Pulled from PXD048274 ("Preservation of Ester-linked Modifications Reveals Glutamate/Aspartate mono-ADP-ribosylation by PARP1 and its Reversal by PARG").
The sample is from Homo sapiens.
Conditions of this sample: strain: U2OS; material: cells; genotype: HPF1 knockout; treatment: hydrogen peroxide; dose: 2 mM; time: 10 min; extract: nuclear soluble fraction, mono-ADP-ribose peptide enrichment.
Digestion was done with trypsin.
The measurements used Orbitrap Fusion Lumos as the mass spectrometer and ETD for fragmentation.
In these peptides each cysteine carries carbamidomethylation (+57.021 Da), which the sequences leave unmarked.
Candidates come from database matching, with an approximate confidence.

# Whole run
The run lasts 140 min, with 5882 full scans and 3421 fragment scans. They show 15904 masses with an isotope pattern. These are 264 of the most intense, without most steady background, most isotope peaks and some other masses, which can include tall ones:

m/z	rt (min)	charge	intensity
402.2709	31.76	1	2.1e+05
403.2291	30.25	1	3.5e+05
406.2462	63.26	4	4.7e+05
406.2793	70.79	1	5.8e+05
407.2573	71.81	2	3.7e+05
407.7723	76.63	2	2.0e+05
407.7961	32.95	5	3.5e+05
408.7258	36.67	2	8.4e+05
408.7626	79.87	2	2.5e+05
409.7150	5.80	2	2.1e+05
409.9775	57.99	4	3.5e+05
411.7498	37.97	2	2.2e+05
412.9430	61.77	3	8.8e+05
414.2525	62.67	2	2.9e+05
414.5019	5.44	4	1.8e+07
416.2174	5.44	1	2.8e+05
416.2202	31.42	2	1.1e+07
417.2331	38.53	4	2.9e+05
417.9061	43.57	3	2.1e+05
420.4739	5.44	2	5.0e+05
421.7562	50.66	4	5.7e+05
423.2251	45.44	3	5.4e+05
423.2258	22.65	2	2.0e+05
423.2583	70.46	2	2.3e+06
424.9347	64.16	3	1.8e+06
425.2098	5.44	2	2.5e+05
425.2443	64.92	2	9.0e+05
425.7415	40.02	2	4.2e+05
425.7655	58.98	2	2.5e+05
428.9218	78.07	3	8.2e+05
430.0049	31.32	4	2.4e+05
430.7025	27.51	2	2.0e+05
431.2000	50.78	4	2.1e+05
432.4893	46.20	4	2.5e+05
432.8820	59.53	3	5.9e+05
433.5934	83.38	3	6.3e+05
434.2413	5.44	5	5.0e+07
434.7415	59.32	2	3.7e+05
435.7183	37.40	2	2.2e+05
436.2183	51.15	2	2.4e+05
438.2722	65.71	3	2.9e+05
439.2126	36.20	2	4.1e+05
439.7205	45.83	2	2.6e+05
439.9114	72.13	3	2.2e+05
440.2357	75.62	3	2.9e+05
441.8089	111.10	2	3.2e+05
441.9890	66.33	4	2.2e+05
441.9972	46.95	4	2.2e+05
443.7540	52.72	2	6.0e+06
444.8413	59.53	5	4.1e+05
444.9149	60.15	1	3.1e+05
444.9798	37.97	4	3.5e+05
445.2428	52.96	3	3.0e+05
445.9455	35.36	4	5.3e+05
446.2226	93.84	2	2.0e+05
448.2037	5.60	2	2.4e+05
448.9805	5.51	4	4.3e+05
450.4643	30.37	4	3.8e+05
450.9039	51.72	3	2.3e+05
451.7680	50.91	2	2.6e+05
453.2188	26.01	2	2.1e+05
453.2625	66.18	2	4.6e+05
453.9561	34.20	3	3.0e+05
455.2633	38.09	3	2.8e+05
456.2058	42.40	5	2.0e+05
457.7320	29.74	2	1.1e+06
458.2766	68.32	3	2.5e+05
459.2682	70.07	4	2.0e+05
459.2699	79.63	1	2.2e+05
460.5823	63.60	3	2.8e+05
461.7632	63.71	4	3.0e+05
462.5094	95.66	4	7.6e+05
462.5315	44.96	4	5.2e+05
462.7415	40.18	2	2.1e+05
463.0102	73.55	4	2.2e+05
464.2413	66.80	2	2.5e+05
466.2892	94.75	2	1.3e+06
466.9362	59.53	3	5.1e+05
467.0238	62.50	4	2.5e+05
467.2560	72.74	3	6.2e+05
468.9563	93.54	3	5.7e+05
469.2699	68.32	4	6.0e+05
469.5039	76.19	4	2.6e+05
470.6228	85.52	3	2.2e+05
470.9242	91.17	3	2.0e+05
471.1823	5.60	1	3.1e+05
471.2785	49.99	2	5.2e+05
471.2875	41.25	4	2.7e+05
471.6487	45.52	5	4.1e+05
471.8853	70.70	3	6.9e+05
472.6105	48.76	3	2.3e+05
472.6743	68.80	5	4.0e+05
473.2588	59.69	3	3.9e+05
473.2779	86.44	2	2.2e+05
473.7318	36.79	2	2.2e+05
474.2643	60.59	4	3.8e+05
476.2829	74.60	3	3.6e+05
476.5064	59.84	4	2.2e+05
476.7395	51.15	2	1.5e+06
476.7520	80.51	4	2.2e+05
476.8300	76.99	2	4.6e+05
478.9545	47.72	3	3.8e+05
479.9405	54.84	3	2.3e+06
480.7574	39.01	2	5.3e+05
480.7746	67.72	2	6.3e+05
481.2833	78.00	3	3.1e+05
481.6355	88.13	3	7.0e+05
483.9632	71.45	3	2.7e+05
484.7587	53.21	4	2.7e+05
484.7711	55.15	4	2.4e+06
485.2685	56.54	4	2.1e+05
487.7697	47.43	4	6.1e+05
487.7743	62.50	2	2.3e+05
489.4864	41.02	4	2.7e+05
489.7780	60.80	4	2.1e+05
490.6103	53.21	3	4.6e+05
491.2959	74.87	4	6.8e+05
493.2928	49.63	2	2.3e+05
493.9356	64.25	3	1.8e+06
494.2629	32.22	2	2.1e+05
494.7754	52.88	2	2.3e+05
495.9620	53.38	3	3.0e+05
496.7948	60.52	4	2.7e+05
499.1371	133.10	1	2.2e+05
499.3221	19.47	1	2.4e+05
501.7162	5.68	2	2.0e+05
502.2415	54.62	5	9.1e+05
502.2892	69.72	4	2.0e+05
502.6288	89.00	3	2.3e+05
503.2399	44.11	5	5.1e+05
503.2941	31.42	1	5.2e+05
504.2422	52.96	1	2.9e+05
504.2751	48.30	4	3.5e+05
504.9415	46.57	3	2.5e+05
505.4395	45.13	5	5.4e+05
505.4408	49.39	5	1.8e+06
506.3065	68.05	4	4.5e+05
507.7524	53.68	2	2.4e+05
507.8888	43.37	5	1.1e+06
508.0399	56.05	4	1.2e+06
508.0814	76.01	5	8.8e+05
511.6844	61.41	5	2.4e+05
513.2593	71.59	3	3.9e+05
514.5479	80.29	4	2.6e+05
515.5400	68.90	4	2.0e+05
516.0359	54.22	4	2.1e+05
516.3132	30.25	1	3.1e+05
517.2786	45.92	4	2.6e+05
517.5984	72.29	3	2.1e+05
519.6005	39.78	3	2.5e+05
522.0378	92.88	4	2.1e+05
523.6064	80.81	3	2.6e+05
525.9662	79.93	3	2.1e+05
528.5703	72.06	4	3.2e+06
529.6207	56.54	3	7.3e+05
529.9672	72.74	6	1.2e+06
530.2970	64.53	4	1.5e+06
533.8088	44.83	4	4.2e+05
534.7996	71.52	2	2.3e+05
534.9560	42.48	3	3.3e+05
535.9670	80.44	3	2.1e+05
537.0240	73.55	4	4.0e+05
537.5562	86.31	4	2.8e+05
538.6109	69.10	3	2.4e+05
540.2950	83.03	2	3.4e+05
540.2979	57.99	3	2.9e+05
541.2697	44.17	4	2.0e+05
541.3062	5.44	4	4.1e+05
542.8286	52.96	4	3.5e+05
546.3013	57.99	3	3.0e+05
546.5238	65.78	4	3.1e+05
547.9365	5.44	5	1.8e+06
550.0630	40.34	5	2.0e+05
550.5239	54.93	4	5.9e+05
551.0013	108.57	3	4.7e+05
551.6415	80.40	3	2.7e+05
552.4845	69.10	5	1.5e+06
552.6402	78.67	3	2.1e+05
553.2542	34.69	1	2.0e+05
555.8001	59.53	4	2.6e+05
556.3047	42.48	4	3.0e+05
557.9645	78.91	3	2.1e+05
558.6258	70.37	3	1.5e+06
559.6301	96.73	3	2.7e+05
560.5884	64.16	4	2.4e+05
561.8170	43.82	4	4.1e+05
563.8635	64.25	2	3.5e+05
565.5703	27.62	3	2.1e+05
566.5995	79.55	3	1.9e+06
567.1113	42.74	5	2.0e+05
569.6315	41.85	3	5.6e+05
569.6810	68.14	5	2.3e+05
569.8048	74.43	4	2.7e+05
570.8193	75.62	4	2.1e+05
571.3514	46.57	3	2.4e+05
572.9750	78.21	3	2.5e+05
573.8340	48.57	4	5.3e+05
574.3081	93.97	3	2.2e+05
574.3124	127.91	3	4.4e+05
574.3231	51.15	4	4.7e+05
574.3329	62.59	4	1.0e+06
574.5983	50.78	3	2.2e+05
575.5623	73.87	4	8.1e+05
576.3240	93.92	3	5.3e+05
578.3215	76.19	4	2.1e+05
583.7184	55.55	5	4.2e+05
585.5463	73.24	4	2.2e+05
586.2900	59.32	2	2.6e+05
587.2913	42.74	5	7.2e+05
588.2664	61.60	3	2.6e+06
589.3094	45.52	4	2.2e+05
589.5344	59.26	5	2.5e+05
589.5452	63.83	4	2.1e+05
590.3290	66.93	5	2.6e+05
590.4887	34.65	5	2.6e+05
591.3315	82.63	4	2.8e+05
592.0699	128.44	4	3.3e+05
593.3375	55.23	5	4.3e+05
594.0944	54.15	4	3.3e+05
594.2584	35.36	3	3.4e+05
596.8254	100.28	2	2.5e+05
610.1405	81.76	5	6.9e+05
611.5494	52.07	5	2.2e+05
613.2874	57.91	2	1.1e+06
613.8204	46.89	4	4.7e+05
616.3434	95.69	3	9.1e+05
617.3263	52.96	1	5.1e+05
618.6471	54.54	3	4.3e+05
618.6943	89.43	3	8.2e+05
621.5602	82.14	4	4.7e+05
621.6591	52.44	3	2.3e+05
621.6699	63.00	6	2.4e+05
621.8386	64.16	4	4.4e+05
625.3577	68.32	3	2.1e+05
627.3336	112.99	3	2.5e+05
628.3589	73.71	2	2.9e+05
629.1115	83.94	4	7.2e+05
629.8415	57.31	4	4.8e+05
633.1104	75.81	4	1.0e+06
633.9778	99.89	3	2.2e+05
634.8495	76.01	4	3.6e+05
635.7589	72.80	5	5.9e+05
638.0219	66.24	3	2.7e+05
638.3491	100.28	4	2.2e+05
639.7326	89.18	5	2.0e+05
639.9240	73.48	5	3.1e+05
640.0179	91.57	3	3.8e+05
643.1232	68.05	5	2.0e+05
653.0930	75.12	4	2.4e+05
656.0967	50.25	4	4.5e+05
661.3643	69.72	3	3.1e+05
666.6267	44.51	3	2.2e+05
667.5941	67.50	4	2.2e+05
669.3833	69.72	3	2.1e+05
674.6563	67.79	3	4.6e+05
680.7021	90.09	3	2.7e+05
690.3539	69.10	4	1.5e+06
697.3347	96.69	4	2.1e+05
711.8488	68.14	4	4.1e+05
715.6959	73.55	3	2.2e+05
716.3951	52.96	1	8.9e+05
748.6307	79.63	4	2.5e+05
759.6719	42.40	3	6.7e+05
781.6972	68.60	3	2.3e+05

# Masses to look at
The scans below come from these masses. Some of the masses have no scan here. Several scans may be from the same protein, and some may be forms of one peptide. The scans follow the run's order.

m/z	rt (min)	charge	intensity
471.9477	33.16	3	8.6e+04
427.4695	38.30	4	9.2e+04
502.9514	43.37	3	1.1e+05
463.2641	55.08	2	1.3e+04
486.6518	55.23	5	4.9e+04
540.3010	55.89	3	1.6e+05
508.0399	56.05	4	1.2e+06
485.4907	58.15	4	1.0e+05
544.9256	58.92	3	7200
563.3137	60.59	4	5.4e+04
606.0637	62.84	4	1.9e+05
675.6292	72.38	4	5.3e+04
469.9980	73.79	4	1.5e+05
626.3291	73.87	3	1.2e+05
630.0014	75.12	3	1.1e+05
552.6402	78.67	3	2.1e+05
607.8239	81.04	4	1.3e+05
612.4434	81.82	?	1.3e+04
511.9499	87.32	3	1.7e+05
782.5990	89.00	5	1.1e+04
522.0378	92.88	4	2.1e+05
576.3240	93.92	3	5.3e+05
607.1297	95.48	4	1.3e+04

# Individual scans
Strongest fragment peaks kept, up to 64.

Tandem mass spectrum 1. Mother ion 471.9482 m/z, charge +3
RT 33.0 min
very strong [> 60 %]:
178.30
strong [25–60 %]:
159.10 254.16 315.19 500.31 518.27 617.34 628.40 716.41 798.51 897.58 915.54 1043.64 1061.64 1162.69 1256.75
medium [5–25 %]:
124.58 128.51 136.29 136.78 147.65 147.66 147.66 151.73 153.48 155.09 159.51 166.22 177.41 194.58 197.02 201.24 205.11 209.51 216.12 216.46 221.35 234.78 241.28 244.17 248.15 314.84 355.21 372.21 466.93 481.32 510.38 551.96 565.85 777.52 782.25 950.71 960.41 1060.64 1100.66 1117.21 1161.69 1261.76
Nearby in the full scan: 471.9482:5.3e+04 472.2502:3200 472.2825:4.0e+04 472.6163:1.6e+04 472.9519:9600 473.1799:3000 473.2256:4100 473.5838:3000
Ion assignments: z1 +R 159.10, z2 +G 216.12, z3 +V 315.19, z4 +G 372.21, z5 +K 500.31, z6 +K 628.40, z8 +VA 798.51, z9 +V 897.58, z10 +Y 1060.64, z11 +T 1161.69, c1 +H 155.09, c2 +V 254.16, c3 +T 355.21, c4 +Y 518.27, c5 +V 617.34, c6 +V 716.41, c8 +AK 915.54, c9 +K 1043.64, c10 +G 1100.66, c12 +VG 1256.75, z10+H 1061.64, z11+H 1162.69, z12+H 1261.76
Sequence: HVTYVVAKKGVGR
Probability: 0.99
Source protein: pre-rRNA 2'-O-ribose RNA methyltransferase FTSJ3 (FTSJ3, Q8IY81)

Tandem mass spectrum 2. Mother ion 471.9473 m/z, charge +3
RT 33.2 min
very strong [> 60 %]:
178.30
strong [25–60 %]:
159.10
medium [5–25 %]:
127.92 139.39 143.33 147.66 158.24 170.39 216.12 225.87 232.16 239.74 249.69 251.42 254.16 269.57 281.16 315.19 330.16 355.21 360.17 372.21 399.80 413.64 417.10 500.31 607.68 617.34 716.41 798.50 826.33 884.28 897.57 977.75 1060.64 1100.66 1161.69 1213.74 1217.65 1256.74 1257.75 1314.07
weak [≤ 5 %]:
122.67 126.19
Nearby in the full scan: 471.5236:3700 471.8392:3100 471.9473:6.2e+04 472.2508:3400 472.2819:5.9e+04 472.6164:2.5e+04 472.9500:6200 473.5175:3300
The same precursor as scan 1 and at about the same time. The peaks in common include scan 1's z2, z3, z4, z5, z8, z9, z10 and z11.
Ion assignments: z1 +R 159.10, z2 +G 216.12, z3 +V 315.19, z4 +G 372.21, z5 +K 500.31, z8 +VAK 798.50, z9 +V 897.57, z10 +Y 1060.64, z11 +T 1161.69, c2 +HV 254.16, c3 +T 355.21, c5 +YV 617.34, c6 +V 716.41, c10 1100.66, c12 +VG 1256.74, c12 M+1 1257.75
Sequence: HVTYVVAKKGVGR
Probability: 0.99
Source protein: pre-rRNA 2'-O-ribose RNA methyltransferase FTSJ3 (FTSJ3, Q8IY81)

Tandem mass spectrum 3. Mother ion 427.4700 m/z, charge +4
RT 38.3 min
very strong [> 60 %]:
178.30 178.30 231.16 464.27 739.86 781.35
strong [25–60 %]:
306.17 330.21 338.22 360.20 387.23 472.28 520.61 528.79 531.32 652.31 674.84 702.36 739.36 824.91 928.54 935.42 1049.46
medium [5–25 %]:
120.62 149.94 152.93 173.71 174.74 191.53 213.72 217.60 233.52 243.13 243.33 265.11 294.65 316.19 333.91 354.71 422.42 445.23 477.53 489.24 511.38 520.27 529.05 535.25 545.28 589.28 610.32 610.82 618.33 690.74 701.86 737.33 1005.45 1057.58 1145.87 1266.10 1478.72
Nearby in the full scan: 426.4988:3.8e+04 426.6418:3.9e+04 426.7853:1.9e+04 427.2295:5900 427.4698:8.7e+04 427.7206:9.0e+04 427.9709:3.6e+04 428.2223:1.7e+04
Ion assignments: z2 +RF 306.17, z4 +KP 531.32, z5++ +K 330.21, z6++ +N 387.23, z8++ +GP 464.27, z9++ +E 528.79, z10++ +Y 610.32, z11++ +E 674.84, z12++ +E 739.36, z13+++ +R 545.28, c2 +GR 231.16, c3 +E 360.20, c4 +E 489.24, c5 +Y 652.31, c6 +E 781.35, c8 +GP 935.42, c9 +N 1049.46, c10++ +K 589.28, c12++ +KP 701.86, c13+++ +R 520.27, z8+H 928.54, z9+H 1057.58, z12+H 1478.72, c13+++ M+1 520.61, z10++ M+1 610.82, c12++ M+1 702.36, z12++ M+1 739.86
Sequence: GREEYEGPNKKPRF
Probability: 0.99
Source protein: Splicing factor, proline- and glutamine-rich (SFPQ, P23246)

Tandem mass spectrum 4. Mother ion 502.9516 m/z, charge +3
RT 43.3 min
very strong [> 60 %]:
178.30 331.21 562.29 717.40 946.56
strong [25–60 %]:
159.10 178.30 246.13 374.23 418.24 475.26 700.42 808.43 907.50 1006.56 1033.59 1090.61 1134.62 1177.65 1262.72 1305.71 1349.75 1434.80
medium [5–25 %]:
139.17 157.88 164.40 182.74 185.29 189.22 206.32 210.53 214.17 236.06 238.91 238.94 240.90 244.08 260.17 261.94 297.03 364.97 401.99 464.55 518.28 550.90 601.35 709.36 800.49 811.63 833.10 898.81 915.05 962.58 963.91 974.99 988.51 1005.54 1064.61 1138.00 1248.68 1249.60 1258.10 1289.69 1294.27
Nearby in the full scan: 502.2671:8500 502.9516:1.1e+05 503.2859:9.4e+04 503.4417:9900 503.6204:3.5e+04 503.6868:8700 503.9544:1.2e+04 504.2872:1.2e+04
Ion assignments: y8 962.58, z1 +R 159.10, z2 +S 246.13, z3 +K 374.23, z5 +VQ 601.35, z6 +V 700.42, z8 +FV 946.56, z9 +S 1033.59, z10 +G 1090.61, z11 +S 1177.65, z12 +A 1248.68, z13 +G 1305.71, z14++ +K 717.40, c3 +GKG 260.17, c4 +A 331.21, c5 +S 418.24, c6 +G 475.26, c7 +S 562.29, c8 +F 709.36, c9 +V 808.43, c10 +V 907.50, c11 +V 1006.56, c12 +Q 1134.62, c13 +K 1262.72, c14 +S 1349.75, z7+H 800.49, z14+H 1434.80
Sequence: GKGASGSFVVVQKSR
Probability: 0.99
Source protein: Heterochromatin protein 1-binding protein 3 (HP1BP3, Q5SSJ5)

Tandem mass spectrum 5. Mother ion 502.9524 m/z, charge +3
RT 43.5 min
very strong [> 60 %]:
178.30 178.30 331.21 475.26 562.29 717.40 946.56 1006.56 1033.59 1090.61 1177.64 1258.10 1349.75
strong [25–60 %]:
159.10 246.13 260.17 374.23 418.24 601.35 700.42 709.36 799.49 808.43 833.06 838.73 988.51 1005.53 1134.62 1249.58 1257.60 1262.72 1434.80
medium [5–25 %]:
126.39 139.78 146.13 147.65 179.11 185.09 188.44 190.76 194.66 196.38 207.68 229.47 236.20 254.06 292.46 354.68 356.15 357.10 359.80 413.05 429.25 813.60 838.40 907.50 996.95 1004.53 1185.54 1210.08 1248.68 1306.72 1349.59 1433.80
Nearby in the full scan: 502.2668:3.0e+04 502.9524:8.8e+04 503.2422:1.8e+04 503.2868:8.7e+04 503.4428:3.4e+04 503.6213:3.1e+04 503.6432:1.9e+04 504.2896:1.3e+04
The same precursor as scan 4 and at about the same time. The peaks in common include scan 4's z5, z6, z8, z9, z10, z11, z12 and z14++.
Ion assignments: z1 +R 159.10, z2 +S 246.13, z3 +K 374.23, z5 +VQ 601.35, z6 +V 700.42, z7 +V 799.49, z8 +F 946.56, z9 +S 1033.59, z10 +G 1090.61, z11 +S 1177.64, z12 +A 1248.68, z14 +KG 1433.80, z14++ 717.40, c3 +GKG 260.17, c4 +A 331.21, c5 +S 418.24, c6 +G 475.26, c7 +S 562.29, c8 +F 709.36, c9 +V 808.43, c10 +V 907.50, c11 +V 1006.56, c12 +Q 1134.62, c13 +K 1262.72, c14 +S 1349.75, z13+H 1306.72, z14+H 1434.80
Sequence: GKGASGSFVVVQKSR
Probability: 0.99
Source protein: Heterochromatin protein 1-binding protein 3 (HP1BP3, Q5SSJ5)

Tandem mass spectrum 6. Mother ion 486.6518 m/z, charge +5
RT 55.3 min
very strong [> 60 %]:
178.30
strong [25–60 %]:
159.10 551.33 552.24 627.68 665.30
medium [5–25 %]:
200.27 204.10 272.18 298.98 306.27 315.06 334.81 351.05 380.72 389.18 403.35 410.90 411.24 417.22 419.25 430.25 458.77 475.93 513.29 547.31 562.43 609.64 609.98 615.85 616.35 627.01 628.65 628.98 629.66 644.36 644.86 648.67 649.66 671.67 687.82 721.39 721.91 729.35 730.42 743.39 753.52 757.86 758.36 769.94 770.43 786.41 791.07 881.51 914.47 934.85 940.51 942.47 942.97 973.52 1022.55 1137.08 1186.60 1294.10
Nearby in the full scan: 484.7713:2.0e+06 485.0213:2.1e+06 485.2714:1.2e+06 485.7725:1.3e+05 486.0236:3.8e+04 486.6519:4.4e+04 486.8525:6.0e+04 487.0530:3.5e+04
Ion assignments: z1 +R 159.10, z2 +I 272.18, z3 +F 419.25, z4 +Q 547.31, z6++ +RG 380.72, z7++ +R 458.77, z9++ +KG 551.33, z10++ +E 615.85, z10+++ 410.90, z11++ +G 644.36, z13+++ +LH 513.29, z16+++ +GFH 627.01, c2 +GE 204.10, c4 +QG 389.18, c5 +Y 552.24, c12++ 665.30, c13++ +K 729.35, c14++ +G 757.86, c16+++ +RR 609.64, c17++ +G 942.47, c17+++ 628.65, z10+++ M+1 411.24, z10++ M+1 616.35, c17+++ M+1 628.98, z11++ M+1 644.86, c14++ M+1 758.36, c17++ M+1 942.97
Sequence: GEQGYGFHLHGEKGRRGQFIR
Probability: 0.99
Source protein: Na(+)/H(+) exchange regulatory cofactor NHE-RF2 (NHERF2, Q15599)

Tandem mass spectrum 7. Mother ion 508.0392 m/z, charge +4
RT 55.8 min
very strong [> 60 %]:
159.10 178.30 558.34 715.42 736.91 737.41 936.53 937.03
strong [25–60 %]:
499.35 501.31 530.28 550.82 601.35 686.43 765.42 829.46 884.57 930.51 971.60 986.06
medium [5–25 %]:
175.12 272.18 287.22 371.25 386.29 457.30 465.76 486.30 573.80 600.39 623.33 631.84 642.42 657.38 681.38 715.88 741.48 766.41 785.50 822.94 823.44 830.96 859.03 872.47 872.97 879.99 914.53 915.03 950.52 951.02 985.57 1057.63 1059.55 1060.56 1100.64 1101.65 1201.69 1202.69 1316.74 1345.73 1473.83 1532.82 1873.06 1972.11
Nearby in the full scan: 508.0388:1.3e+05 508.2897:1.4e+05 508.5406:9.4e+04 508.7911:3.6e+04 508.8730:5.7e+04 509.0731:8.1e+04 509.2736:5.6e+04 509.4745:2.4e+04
Ion assignments: y1 +R 175.12, z1 +R 159.10, z2 +L 272.18, z3 +V 371.25, z4 +K 499.35, z5 +T 600.39, z6 +D 715.42, z7 +N 829.46, z8 +T 930.51, z8++ 465.76, z9 +E 1059.55, z9++ 530.28, z10++ +S 573.80, z11++ +V 623.33, z13++ +KV 736.91, z14++ +G 765.42, z15++ +D 822.94, z16++ +V 872.47, c2 +RI 287.22, c3 +V 386.29, c4 +D 501.31, c5 +G 558.34, c6 +K 686.43, c7 +V 785.50, c8 +V 884.57, c9 +S 971.60, c9++ 486.30, c10 +E 1100.64, c10++ 550.82, c11 +T 1201.69, c11++ 601.35, c13++ +ND 715.88, c14++ +T 766.41, c16++ +KV 879.99, c17++ +L 936.53, z9+H 1060.56, z12+H 1345.73, z13+H 1473.83, z13++ M+1 737.41, z15++ M+1 823.44, z16++ M+1 872.97, c17++ M+1 937.03, c10 M+1 1101.65, c11 M+1 1202.69
Sequence: RIVDGKVVSETNDTKVLR
Probability: 0.99
Source protein: Keratin, type I cytoskeletal 18 (KRT18, P05783) (or a close relative)

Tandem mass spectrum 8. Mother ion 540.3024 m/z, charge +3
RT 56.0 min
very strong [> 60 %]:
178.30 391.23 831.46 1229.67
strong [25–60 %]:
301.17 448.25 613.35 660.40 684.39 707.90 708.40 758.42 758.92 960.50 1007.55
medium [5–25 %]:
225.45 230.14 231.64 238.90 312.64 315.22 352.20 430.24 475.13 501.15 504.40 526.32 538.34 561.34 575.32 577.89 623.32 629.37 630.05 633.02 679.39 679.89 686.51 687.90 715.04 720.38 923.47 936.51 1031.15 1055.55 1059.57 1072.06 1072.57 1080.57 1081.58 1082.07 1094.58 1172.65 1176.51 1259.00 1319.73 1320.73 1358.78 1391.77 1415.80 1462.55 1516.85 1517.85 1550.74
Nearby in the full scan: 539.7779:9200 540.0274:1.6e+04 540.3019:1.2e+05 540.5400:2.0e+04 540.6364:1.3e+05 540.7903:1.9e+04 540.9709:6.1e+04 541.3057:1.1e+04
Ion assignments: y6 629.37, z2 +AR 230.14, z3 +A 301.17, z5 +KP 526.32, z6 +S 613.35, z7 +A 684.39, z8 +F 831.46, z9 +E 960.50, z10 +V 1059.57, z11 +I 1172.65, z12 +G 1229.67, z13++ +K 679.39, z14++ +G 707.90, z15++ +T 758.42, c4 391.23, c5 +G 448.25, c6 +I 561.34, c7 +V 660.40, c9 +EF 936.51, c10 +A 1007.55, c11 +S 1094.58, c13 +KP 1319.73, z13+H 1358.78, z14+H 1415.80, z15+H 1516.85, z13++ M+1 679.89, z14++ M+1 708.40, z15++ M+1 758.92, c13 M+1 1320.73, z15+H M+1 1517.85
Sequence: STGKGIVEFASKPAAR
Probability: 0.99
Source protein: Splicing factor, proline- and glutamine-rich (SFPQ, P23246)

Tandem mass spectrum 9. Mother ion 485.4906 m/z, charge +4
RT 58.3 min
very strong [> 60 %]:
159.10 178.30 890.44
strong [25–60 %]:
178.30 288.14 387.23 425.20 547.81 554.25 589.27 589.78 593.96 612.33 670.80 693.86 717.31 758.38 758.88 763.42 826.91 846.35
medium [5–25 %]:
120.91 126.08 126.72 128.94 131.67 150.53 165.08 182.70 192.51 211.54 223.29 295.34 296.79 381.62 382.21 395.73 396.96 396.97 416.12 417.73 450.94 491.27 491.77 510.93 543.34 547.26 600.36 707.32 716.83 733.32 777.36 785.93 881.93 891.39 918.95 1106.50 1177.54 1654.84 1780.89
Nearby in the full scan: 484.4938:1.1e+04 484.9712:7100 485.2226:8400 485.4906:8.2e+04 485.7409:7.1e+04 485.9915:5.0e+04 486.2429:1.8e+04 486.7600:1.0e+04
Ion assignments: y5 733.32, z1 +R 159.10, z2 +E 288.14, z3 +H 425.20, z4 +E 554.25, z5 +Y 717.31, z6 +E 846.35, z8 +FI 1106.50, z9 +A 1177.54, z9++ 589.27, z10++ +Y 670.80, z12++ +RG 777.36, c4 387.23, c5 +R 543.34, c6 +G 600.36, c7 +Y 763.42, c7++ 382.21, c8++ +A 417.73, c9++ +F 491.27, c10++ +I 547.81, c11++ +E 612.33, c12++ +Y 693.86, c13++ +E 758.38, c14++ +H 826.91, c9++ M+1 491.77, z9++ M+1 589.78, c13++ M+1 758.88
Sequence: SGKPRGYAFIEYEHER
Probability: 0.99
Source protein: U1 small nuclear ribonucleoprotein 70 kDa (SNRNP70, P08621)

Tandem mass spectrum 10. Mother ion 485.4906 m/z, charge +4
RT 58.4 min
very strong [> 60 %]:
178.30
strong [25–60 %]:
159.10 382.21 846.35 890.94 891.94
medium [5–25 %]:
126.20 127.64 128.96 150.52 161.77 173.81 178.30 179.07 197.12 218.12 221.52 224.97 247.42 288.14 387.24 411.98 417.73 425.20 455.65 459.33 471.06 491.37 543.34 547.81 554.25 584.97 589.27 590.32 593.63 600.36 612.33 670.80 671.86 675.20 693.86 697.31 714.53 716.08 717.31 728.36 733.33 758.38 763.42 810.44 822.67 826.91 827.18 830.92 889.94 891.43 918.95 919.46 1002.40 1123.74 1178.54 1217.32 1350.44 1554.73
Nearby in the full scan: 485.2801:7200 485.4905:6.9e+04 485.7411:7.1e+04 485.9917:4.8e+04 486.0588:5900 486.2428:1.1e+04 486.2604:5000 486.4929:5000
Same precursor as scan 9 and at about the same time. The peaks in common include that scan's z1, z2, z3, z4, z5, z6, z9++ and z10++.
Ion assignments: y5 733.33, z1 +R 159.10, z2 +E 288.14, z3 +H 425.20, z4 +E 554.25, z5 +Y 717.31, z6 +E 846.35, z9++ +AFI 589.27, z10++ +Y 670.80, z14++ 889.94, z14+++ 593.63, c4 387.24, c5 +R 543.34, c6 +G 600.36, c7 +Y 763.42, c7++ 382.21, c8++ +A 417.73, c10++ +FI 547.81, c11++ +E 612.33, c12++ +Y 693.86, c13++ +E 758.38, c14++ +H 826.91, c15++ +E 891.43, z9+H 1178.54, z12+H 1554.73, c15++ M+1 891.94
Sequence: SGKPRGYAFIEYEHER
Probability: 0.99
Source protein: U1 small nuclear ribonucleoprotein 70 kDa (SNRNP70, P08621)

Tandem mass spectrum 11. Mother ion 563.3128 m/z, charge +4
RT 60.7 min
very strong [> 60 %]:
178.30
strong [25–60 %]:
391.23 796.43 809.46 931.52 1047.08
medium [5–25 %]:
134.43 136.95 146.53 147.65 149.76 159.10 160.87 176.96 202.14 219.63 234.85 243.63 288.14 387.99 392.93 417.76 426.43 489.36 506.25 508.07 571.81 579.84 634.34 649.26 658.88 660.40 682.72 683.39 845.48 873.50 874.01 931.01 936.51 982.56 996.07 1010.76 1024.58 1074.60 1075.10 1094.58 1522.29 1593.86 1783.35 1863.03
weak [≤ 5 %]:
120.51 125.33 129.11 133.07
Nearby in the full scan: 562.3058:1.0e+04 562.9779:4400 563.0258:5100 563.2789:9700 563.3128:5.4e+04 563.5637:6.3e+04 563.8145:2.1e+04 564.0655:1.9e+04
Relative to scan 8, this peptide measures about 631.34 Da heavier. The peaks in common include scan 8's c4, c7, c9 and c11.
Ion assignments: z1 +R 159.10, z2 +E 288.14, z4 +AF 506.25, z5 +K 634.34, z14++ 796.43, z17++ +GIV 931.01, z19+++ +GK 682.72, c4 391.23, c7 +GIV 660.40, c9 +EF 936.51, c11 +AS 1094.58, c16++ 809.46, c17++ +K 873.50, c19++ +AF 982.56, c20++ +E 1047.08, c17++ M+1 874.01, z17++ M+1 931.52
Sequence: STGKGIVEFASKPAARKAFER
Probability: 0.90
Source protein: Splicing factor, proline- and glutamine-rich (SFPQ, P23246)

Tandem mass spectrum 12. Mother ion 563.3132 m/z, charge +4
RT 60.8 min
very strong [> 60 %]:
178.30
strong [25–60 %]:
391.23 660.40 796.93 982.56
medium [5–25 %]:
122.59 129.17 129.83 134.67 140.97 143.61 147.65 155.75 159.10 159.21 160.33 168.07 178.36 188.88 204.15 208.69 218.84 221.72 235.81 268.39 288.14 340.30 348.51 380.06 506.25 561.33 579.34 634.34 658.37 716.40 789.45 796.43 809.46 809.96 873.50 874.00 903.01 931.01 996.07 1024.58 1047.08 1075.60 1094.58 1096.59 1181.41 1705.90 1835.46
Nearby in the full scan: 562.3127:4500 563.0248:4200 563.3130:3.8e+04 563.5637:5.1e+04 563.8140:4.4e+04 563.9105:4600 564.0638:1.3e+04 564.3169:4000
The same precursor as scan 11 and at about the same time. The peaks in common include that scan's c19++, c20++, z1, z2, z4, z5, z14++ and z17++.
Ion assignments: z1 +R 159.10, z2 +E 288.14, z4 +AF 506.25, z5 +K 634.34, z10++ 579.34, z12++ +AS 658.37, z14++ +EF 796.43, z17++ +GIV 931.01, z20+++ +TGK 716.40, c4 391.23, c6 +GI 561.33, c7 +V 660.40, c8 +E 789.45, c11 +FAS 1094.58, c16++ 809.46, c17++ +K 873.50, c19++ +AF 982.56, c20++ +E 1047.08, z14++ M+1 796.93, c16++ M+1 809.96, c17++ M+1 874.00
Sequence: STGKGIVEFASKPAARKAFER
Probability: 0.99
Source protein: Splicing factor, proline- and glutamine-rich (SFPQ, P23246)

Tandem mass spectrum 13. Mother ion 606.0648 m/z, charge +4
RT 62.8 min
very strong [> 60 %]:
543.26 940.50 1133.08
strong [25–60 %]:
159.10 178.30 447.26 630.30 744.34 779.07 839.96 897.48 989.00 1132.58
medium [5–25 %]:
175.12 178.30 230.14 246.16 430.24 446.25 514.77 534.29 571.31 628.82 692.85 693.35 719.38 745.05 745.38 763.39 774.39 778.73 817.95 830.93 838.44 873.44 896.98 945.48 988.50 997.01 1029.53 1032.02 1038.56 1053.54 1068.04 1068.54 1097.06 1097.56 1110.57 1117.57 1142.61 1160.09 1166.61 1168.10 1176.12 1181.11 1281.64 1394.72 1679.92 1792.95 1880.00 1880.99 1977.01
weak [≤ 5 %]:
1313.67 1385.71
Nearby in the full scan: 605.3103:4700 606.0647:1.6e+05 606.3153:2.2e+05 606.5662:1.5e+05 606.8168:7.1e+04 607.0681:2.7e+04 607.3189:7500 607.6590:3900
Ion assignments: y1 +R 175.12, y2 +A 246.16, y4 +PS 430.24, z1 +R 159.10, z2 +A 230.14, z5 +EPS 543.26, z6 +S 630.30, z7 +N 744.34, z10++ +GVK 514.77, z11++ +L 571.31, z12++ +D 628.82, z13++ +Q 692.85, z18++ 988.50, z19++ +S 1032.02, z21+++ +VA 745.05, z22+++ +T 778.73, c5 447.26, c6 +S 534.29, c8 +TQ 763.39, c9++ +K 446.25, c10 +F 1038.56, c11 +Q 1166.61, c12 +D 1281.64, c13 +L 1394.72, c16++ +GVK 839.96, c17 +N 1792.95, c17++ 896.98, c18 +S 1880.00, c18++ 940.50, c20++ +EP 1053.54, c21++ +S 1097.06, c22++ +A 1132.58, z8+H 873.44, z10+H 1029.53, z11+H 1142.61, z13+H 1385.71, z18+H 1977.01, z13++ M+1 693.35, z21+++ M+1 745.38, z22+++ M+1 779.07, c17++ M+1 897.48, c21++ M+1 1097.56, c22++ M+1 1133.08
Sequence: ATVASSTQKFQDLGVKNSEPSAR
Probability: 0.99
Source protein: Septin-9 (SEPTIN9, Q9UHD8)

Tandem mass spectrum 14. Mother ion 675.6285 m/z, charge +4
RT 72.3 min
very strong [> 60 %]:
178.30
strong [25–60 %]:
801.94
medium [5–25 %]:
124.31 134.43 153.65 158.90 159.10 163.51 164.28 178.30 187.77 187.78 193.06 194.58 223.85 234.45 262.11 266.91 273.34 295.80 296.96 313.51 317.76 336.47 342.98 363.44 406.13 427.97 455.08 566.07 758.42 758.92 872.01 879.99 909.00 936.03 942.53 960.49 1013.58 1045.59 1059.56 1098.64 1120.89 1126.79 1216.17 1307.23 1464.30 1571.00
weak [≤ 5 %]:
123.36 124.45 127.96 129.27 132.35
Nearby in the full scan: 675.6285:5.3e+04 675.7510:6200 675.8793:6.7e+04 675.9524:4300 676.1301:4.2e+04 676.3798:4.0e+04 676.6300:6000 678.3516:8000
Against scan 8, the neutral mass is about 1080.60 Da heavier. Recurring here: scan 8's z9, z10 and z15++.
Ion assignments: z1 +R 159.10, z9 960.49, z10 +V 1059.56, z15++ 758.42, z16++ +S 801.94, z17++ +R 879.99, c9 942.53, c10 +R 1098.64, z15++ M+1 758.92
Sequence: AVVIVDDRGRSTGKGIVEFASKPAAR
Probability: 0.60
Source protein: Splicing factor, proline- and glutamine-rich (SFPQ, P23246), if the peptide is right

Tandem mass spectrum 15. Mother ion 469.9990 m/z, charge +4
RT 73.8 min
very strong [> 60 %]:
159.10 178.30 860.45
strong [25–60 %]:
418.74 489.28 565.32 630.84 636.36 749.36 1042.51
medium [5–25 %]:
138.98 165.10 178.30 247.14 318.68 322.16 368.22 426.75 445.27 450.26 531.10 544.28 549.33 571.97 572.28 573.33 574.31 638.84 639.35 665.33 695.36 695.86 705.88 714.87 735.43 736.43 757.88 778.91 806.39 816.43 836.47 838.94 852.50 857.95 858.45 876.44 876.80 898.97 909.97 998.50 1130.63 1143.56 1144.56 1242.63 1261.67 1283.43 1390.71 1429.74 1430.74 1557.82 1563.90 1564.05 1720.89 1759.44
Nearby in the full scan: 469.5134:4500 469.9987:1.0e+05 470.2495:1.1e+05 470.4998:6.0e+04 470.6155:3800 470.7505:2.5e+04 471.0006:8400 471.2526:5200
Ion assignments: y7 852.50, z1 +R 159.10, z2 +Y 322.16, z3 +K 450.26, z4 +V 549.33, z5 +S 636.36, z5++ 318.68, z6 +V 735.43, z6++ 368.22, z7 +T 836.47, z7++ 418.74, z10++ +GVH 565.32, z11++ +M 630.84, z12++ +E 695.36, z15+++ +VPQ 571.97, c1 +F 165.10, c4 +VPQ 489.28, c6 +EM 749.36, c7 +G 806.39, c9 +VH 1042.51, c10 +T 1143.56, c10++ 572.28, c11 +V 1242.63, c12++ +S 665.33, c13++ +V 714.87, c14++ +K 778.91, c15++ +Y 860.45, z6+H 736.43, z10+H 1130.63, z11+H 1261.67, z12+H 1390.71, c10 M+1 1144.56
Sequence: FVPQEMGVHTVSVKYR
Probability: 0.99
Source protein: Filamin-B (FLNB, O75369)

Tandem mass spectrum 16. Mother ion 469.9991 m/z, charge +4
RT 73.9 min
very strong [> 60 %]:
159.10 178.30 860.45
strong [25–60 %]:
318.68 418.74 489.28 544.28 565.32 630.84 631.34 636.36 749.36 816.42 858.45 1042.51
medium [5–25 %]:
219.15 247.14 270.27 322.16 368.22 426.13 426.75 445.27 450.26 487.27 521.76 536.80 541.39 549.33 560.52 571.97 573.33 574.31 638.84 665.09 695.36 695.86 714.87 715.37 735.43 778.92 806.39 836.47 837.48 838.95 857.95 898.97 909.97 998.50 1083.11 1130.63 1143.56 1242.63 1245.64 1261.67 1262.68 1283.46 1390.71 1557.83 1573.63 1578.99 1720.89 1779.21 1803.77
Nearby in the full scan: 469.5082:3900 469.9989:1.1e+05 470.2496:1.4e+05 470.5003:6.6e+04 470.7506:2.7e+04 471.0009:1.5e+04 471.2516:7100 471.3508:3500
The same precursor as scan 15 and at about the same time. Shared peaks include scan 15's z6, z6++, z7, z7++, z10++, z11++, z12++ and z15+++.
Ion assignments: z1 +R 159.10, z2 +Y 322.16, z3 +K 450.26, z4 +V 549.33, z5 +S 636.36, z5++ 318.68, z6 +V 735.43, z6++ 368.22, z7 +T 836.47, z7++ 418.74, z8++ +H 487.27, z9++ +V 536.80, z10++ +G 565.32, z11++ +M 630.84, z12++ +E 695.36, z15+++ +VPQ 571.97, c4 489.28, c6 +EM 749.36, c7 +G 806.39, c9 +VH 1042.51, c9++ 521.76, c10 +T 1143.56, c11 +V 1242.63, c13++ +SV 714.87, c14++ +K 778.92, c15++ +Y 860.45, z7+H 837.48, z10+H 1130.63, z11+H 1261.67, z12+H 1390.71, z11++ M+1 631.34, z12++ M+1 695.86, z11+H M+1 1262.68
Sequence: FVPQEMGVHTVSVKYR
Probability: 0.99
Source protein: Filamin-B (FLNB, O75369)

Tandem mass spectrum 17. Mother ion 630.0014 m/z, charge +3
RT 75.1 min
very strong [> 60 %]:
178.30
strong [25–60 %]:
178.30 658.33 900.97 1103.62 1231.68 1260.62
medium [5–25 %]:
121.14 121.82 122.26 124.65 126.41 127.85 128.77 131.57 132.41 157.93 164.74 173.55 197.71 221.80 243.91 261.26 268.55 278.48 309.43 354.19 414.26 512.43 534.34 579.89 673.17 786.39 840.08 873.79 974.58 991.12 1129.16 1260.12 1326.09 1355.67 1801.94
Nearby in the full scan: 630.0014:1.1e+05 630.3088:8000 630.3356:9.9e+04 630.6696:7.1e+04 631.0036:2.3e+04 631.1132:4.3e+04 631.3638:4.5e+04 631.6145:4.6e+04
Ion assignments: z5 658.33, z6 +Q 786.39, z11 1355.67, z15++ 900.97, c5 534.34, c9 974.58, c10 +E 1103.62, c11 +Q 1231.68, z15+H 1801.94
Sequence: AAFVKALQQEQEIEQR
Probability: 0.90
Source protein: Transcriptional repressor p66-alpha (GATAD2A, Q86YP4)

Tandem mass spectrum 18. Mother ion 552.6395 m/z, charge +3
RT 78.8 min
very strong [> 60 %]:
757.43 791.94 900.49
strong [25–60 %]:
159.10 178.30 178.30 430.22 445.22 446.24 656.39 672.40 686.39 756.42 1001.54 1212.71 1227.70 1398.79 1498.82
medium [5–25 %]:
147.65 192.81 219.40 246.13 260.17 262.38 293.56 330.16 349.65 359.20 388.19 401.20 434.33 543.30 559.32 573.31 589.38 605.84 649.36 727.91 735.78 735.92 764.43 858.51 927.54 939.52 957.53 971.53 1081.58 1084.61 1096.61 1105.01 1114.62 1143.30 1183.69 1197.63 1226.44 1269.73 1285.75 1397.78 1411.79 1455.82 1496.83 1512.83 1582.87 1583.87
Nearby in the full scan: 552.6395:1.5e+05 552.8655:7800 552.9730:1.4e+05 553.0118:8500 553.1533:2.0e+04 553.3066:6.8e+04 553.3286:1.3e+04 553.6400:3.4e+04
Ion assignments: y3 +PSR 359.20, y4 +S 446.24, y5 +L 559.32, y6 +I 672.40, y12 1285.75, z1 +R 159.10, z2 +S 246.13, z4 +SP 430.22, z5 +L 543.30, z6 +I 656.39, z7 +T 757.43, z9 +DV 971.53, z10 +L 1084.61, z11 +K 1212.71, z12 +G 1269.73, z13 +Q 1397.78, z14++ +G 727.91, z15++ +G 756.42, z16 +A 1582.87, z16++ 791.94, c5 388.19, c6 +G 445.22, c7 +K 573.31, c8 +L 686.39, c10 +DV 900.49, c11 +T 1001.54, c12 +I 1114.62, c13 +L 1227.70, c15 +SP 1411.79, c16 +S 1498.82, z13+H 1398.79, z14+H 1455.82, z15+H 1512.83, z16+H 1583.87
Sequence: GAGGQGKLDVTILSPSR
Probability: 0.99
Source protein: Filamin-B (FLNB, O75369)

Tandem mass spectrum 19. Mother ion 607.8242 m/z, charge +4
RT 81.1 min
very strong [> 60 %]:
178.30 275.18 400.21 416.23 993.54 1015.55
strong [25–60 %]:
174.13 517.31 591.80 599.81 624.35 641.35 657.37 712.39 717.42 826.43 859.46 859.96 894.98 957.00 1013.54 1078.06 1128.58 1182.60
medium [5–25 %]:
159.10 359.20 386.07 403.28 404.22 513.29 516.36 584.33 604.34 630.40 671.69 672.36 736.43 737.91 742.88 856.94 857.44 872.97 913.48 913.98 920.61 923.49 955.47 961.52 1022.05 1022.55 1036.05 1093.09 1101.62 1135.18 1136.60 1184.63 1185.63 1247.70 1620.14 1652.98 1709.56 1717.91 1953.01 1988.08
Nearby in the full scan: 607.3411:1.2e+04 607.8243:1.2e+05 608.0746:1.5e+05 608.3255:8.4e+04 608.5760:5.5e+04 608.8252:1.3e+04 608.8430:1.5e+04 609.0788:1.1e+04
Ion assignments: y3 +PSR 359.20, y4 +G 416.23, y7 +GAI 657.37, z1 +R 159.10, z4 +GPS 400.21, z5 +I 513.29, z6 +A 584.33, z7 +G 641.35, z8 +A 712.39, z9 +N 826.43, z10 +E 955.47, z12 +QV 1182.60, z12++ 591.80, z15++ +SSK 742.88, z17++ +DI 856.94, z18++ +I 913.48, z19++ +S 957.00, z20++ +L 1013.54, z21++ +E 1078.06, z22++ +T 1128.58, c1 +R 174.13, c2 +T 275.18, c3 +E 404.22, c4 +L 517.31, c5 +S 604.34, c6 +I 717.42, c11 1247.70, c11++ 624.35, c13++ +QV 737.91, c15 +EN 1717.91, c15++ 859.46, c16++ +A 894.98, c17++ +G 923.49, c19++ +AI 1015.55, z17++ M+1 857.44, c15++ M+1 859.96, z18++ M+1 913.98
Sequence: RTELSIDISSKQVENAGAIGPSR
Probability: 0.99
Source protein: Septin-9 (SEPTIN9, Q9UHD8)

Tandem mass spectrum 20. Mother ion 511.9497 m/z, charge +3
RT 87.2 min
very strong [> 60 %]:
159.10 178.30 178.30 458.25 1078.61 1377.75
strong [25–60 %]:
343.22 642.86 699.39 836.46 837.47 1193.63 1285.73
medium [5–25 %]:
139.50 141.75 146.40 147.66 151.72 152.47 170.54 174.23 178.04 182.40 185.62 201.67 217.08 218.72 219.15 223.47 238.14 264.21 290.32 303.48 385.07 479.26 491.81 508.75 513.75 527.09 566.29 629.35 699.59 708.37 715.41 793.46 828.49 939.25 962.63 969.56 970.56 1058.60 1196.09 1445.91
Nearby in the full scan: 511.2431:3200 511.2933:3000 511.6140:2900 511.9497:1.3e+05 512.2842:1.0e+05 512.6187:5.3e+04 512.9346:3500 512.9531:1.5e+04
Ion assignments: y7 715.41, z1 +R 159.10, z3 +AI 343.22, z4 +D 458.25, z7 +AVA 699.39, z10 +AAK 969.56, c4 479.26, c5 +S 566.29, c7 +AA 708.37, c8 +K 836.46, z8+H 828.49, z10+H 970.56
Sequence: FSNISAAKAVADAIR
Probability: 0.99
Source protein: T-complex protein 1 subunit delta (CCT4, P50991)

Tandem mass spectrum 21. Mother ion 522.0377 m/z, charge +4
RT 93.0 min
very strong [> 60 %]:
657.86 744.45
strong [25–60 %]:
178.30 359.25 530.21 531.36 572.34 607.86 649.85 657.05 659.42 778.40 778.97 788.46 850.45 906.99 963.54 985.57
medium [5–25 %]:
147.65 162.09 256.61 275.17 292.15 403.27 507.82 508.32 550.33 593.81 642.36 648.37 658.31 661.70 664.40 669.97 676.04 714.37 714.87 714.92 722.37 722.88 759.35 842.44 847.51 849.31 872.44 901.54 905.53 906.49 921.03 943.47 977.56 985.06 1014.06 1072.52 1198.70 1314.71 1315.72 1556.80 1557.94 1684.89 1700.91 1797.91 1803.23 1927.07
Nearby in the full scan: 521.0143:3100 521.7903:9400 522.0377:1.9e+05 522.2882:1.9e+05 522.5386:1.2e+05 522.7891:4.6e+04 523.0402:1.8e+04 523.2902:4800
Ion assignments: y11 1314.71, z4 530.21, z5 +K 658.31, z6 +T 759.35, z7 +L 872.44, z8 +A 943.47, z9 +E 1072.52, z11++ +LL 649.85, z12++ +E 714.37, z13++ +Q 778.40, z14++ +K 842.44, z15++ +K 906.49, z16+++ +L 642.36, c2 +SG 162.09, c3 +L 275.17, c4 +K 403.27, c5 +K 531.36, c6 +Q 659.42, c7 +E 788.46, c8 +L 901.54, c9++ +L 507.82, c10++ +E 572.34, c11++ +A 607.86, c12++ +L 664.40, c13++ +T 714.92, c14++ +K 778.97, c15++ +H 847.51, c16++ +F 921.03, c17++ +Q 985.06, c17+++ 657.05, z13+H 1556.80, z14+H 1684.89, c9++ M+1 508.32, z12++ M+1 714.87, z15++ M+1 906.99, c17++ M+1 985.57
Sequence: SGLKKQELLEALTKHFQD
Probability: 0.99
Source protein: X-ray repair cross-complementing protein 6 (XRCC6, P12956)

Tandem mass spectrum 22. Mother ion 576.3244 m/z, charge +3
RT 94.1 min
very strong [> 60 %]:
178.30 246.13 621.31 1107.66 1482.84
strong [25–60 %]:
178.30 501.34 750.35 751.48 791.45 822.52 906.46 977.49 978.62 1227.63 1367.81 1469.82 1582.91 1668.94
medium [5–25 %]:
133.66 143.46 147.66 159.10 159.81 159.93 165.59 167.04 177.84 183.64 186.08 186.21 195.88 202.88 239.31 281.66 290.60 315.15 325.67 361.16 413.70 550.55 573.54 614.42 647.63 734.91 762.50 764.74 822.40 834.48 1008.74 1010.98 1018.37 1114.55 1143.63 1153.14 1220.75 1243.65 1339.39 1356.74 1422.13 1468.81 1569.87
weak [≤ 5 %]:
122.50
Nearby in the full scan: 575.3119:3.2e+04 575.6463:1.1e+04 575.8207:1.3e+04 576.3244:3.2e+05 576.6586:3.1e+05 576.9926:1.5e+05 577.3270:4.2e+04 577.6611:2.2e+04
Ion assignments: y10 1243.65, z1 +R 159.10, z2 +S 246.13, z3 +D 361.16, z5 +IF 621.31, z6 +E 750.35, z7 +R 906.46, z8 +A 977.49, z9 +H 1114.55, z10 +I 1227.63, z12 +LK 1468.81, z12++ 734.91, z13++ +I 791.45, c4 501.34, c5 +I 614.42, c6 +H 751.48, c7 +A 822.52, c8 +R 978.62, c9 +E 1107.66, c10 +I 1220.75, c11 +F 1367.81, c12 +D 1482.84, c13 +S 1569.87, z11+H 1356.74, z12+H 1469.82, z13+H 1582.91
Sequence: (ac)-SILKIHAREIFDSR
Probability: 0.99
Source protein: Alpha-enolase (ENO1, P06733)

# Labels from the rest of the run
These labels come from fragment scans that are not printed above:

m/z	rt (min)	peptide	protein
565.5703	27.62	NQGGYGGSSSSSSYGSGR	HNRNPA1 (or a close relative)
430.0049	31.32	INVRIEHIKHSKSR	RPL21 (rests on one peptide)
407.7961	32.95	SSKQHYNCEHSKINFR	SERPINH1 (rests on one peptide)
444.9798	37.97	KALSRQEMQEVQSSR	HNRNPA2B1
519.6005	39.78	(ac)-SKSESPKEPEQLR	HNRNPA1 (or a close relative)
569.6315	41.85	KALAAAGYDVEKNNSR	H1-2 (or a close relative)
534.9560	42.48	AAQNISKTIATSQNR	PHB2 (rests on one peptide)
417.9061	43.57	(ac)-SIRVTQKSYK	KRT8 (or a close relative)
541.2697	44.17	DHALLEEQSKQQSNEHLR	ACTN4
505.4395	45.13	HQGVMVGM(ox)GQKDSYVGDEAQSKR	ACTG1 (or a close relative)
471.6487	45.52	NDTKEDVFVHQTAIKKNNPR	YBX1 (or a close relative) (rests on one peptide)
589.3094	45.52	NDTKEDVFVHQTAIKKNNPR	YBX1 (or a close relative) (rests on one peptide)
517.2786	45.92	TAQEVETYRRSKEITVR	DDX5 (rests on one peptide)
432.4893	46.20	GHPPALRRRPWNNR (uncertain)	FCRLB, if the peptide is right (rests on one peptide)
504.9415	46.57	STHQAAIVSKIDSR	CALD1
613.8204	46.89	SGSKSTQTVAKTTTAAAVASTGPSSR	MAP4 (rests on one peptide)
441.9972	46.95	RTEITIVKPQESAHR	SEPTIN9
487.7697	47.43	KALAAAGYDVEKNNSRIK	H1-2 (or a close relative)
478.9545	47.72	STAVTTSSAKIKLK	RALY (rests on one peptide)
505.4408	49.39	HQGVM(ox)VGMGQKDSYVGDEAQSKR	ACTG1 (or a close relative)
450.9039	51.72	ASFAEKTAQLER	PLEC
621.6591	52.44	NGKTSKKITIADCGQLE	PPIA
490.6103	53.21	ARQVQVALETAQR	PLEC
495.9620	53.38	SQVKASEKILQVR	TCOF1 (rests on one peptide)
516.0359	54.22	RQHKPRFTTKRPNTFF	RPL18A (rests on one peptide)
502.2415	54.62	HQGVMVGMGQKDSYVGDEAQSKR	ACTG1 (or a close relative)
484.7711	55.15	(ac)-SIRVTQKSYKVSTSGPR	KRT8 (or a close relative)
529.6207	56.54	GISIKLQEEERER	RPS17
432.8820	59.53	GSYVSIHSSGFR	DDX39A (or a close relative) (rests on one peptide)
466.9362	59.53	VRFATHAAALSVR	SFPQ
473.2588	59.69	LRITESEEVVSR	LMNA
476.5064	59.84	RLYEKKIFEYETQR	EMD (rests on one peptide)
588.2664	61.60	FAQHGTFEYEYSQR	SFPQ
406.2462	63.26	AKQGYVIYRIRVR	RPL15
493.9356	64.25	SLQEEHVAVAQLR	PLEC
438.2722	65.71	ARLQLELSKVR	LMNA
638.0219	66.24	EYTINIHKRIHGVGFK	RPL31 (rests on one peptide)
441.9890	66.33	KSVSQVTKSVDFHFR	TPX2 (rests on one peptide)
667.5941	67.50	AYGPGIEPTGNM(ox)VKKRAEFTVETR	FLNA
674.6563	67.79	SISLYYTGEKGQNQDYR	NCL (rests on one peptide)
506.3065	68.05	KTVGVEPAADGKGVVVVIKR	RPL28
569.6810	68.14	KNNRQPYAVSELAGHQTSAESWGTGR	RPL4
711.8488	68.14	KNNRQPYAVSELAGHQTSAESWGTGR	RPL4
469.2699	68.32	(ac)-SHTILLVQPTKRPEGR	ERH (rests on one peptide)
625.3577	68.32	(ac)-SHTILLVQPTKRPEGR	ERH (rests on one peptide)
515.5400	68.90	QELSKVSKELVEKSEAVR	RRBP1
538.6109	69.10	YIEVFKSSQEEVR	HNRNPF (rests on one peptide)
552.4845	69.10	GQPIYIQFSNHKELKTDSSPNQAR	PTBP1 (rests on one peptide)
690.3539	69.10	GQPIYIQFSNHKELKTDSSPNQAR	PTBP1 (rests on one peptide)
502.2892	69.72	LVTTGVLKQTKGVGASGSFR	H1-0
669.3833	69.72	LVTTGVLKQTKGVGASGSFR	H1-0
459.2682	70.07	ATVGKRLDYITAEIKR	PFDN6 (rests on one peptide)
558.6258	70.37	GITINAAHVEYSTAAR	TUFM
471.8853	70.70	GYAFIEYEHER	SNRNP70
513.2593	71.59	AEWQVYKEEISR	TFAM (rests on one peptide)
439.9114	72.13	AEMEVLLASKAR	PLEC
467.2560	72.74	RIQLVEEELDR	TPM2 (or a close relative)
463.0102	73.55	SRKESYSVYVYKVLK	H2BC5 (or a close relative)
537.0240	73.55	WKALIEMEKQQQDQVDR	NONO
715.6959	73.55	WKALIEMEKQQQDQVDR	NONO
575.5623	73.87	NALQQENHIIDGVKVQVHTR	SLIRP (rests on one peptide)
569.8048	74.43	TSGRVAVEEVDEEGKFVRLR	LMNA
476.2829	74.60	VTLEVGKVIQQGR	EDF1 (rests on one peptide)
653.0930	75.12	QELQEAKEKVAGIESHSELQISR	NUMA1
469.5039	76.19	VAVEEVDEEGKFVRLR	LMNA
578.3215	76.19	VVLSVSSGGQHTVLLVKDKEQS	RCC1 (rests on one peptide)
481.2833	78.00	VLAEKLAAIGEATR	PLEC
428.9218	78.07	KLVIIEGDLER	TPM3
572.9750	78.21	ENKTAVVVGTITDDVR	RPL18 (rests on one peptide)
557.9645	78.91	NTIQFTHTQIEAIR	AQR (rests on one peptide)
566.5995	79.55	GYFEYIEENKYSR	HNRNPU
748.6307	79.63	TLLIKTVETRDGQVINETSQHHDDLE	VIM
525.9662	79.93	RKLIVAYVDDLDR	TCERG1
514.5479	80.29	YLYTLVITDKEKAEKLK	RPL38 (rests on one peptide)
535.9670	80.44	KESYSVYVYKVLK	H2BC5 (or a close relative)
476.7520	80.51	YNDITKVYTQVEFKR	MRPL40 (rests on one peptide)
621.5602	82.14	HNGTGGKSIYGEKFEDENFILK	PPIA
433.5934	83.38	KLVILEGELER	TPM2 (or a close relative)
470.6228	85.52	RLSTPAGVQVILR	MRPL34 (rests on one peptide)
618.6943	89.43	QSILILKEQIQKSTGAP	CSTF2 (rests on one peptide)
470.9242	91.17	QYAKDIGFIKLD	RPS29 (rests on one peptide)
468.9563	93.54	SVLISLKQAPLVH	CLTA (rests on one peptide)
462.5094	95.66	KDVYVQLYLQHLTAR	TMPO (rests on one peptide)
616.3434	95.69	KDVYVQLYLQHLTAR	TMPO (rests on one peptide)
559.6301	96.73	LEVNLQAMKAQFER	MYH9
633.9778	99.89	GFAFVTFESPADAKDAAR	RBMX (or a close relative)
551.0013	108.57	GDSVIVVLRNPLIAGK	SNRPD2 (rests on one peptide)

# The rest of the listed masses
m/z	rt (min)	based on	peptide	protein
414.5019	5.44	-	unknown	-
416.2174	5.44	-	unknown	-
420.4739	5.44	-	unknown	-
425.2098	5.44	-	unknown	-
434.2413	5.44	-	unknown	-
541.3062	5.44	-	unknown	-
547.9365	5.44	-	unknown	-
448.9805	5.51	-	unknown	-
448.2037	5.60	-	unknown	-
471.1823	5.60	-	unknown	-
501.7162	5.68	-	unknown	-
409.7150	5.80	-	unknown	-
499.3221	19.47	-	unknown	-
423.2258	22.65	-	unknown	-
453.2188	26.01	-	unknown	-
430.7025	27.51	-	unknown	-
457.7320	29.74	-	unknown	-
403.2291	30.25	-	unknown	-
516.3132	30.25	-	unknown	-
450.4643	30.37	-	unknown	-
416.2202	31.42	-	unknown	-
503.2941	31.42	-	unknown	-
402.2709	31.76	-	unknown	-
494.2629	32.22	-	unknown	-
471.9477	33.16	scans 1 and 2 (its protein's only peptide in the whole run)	HVTYVVAKKGVGR	FTSJ3 (rests on one peptide)
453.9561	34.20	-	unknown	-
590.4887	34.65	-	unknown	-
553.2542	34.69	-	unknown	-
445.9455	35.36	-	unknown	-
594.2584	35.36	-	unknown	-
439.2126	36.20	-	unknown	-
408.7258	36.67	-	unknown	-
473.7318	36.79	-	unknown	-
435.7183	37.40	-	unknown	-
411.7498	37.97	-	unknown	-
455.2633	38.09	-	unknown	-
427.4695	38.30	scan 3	GREEYEGPNKKPRF	SFPQ
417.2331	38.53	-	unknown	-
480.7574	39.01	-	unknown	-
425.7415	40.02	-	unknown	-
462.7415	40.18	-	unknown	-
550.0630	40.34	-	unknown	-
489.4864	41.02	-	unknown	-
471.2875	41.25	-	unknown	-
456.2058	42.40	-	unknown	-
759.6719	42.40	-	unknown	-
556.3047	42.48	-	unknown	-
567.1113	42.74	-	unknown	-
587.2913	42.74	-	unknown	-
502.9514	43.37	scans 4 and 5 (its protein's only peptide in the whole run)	GKGASGSFVVVQKSR	HP1BP3 (rests on one peptide)
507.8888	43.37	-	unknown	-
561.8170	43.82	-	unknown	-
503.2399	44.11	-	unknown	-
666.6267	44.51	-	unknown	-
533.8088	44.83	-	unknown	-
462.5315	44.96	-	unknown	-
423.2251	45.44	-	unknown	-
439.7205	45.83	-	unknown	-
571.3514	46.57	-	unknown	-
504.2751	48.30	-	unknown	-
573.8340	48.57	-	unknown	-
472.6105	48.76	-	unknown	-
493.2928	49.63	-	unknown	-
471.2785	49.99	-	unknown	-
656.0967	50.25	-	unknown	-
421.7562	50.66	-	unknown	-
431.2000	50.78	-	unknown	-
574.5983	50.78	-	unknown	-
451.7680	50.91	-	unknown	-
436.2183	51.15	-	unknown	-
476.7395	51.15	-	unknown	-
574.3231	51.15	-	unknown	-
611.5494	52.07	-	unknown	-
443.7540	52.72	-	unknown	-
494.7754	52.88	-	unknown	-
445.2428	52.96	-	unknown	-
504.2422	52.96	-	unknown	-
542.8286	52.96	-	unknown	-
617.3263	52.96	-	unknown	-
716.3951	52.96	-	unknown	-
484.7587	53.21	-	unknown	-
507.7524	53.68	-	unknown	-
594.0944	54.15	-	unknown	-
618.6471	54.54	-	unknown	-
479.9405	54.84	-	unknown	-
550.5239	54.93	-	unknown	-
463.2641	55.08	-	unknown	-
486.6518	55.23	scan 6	GEQGYGFHLHGEKGRRGQFIR	NHERF2
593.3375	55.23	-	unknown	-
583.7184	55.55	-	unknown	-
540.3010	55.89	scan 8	STGKGIVEFASKPAAR	SFPQ
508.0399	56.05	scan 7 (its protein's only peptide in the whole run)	RIVDGKVVSETNDTKVLR	KRT18 (or a close relative) (rests on one peptide)
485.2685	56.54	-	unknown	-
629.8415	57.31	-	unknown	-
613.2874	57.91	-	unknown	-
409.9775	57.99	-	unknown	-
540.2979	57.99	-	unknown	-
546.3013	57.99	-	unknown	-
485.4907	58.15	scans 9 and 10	SGKPRGYAFIEYEHER	SNRNP70
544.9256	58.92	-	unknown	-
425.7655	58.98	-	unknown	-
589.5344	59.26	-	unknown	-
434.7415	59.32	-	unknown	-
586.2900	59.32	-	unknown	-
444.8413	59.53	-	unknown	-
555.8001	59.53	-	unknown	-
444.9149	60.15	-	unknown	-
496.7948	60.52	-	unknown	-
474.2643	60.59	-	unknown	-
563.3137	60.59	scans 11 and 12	STGKGIVEFASKPAARKAFER	SFPQ
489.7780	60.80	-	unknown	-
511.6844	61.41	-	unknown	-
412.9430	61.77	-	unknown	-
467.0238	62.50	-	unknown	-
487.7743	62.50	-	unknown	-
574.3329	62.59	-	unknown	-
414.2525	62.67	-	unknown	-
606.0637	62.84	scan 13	ATVASSTQKFQDLGVKNSEPSAR	SEPTIN9
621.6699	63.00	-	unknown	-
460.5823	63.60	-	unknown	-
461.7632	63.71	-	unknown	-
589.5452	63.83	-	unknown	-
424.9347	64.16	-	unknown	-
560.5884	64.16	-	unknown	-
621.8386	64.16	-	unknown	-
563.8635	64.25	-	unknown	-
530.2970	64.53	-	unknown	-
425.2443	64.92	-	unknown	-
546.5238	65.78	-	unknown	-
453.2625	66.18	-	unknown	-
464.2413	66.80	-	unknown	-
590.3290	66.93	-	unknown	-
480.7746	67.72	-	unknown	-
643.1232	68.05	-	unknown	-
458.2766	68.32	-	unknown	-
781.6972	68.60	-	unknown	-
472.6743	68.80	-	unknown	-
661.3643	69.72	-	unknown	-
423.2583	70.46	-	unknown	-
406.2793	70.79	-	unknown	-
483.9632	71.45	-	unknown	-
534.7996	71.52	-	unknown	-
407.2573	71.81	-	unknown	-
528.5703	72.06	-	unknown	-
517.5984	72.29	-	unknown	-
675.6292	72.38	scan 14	AVVIVDDRGRSTGKGIVEFASKPAAR (uncertain)	SFPQ, if the peptide is right
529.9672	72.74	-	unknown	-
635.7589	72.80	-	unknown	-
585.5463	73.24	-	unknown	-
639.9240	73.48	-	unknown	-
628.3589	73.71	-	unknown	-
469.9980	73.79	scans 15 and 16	FVPQEMGVHTVSVKYR	FLNB
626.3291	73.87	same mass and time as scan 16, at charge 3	FVPQEMGVHTVSVKYR	FLNB
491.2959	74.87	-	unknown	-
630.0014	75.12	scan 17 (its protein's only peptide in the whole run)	AAFVKALQQEQEIEQR	GATAD2A (rests on one peptide)
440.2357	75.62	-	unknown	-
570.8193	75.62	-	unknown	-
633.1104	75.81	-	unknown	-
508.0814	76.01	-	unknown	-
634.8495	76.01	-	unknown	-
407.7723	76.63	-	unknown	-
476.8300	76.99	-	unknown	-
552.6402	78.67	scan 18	GAGGQGKLDVTILSPSR	FLNB
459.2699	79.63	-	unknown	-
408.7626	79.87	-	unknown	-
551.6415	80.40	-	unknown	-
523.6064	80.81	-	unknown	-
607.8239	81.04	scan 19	RTELSIDISSKQVENAGAIGPSR	SEPTIN9
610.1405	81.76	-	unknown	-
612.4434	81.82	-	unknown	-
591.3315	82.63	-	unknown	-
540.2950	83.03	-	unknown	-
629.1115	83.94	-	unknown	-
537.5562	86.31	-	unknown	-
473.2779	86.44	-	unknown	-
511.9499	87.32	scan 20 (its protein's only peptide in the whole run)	FSNISAAKAVADAIR	CCT4 (rests on one peptide)
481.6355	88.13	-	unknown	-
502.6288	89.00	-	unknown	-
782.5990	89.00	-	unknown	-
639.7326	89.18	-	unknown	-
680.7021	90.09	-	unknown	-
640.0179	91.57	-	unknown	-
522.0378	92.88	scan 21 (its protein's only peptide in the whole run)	SGLKKQELLEALTKHFQD	XRCC6 (rests on one peptide)
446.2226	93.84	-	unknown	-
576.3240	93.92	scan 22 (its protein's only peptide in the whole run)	(ac)-SILKIHAREIFDSR	ENO1 (rests on one peptide)
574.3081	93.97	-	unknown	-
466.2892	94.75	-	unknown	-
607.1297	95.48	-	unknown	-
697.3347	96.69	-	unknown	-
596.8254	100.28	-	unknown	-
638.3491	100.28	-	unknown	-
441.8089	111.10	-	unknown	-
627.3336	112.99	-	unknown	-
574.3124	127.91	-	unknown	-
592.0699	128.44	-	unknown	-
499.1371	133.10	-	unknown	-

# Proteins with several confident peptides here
- Scans 3, 8, 11 and 12: 3 peptides of Splicing factor, proline- and glutamine-rich (SFPQ, P23246). These scans cover residues 410-430 and 694-707 of its 707 residues. Scan 14 may belong here too.
- Scans 13 and 19: 2 peptides of Septin-9 (SEPTIN9, Q9UHD8). These scans cover residues 54-76 and 107-129 of its 586 residues.
- Scans 15, 16 and 18: 2 peptides of Filamin-B (FLNB, O75369). These scans cover residues 970-986 and 2157-2172 of its 2602 residues.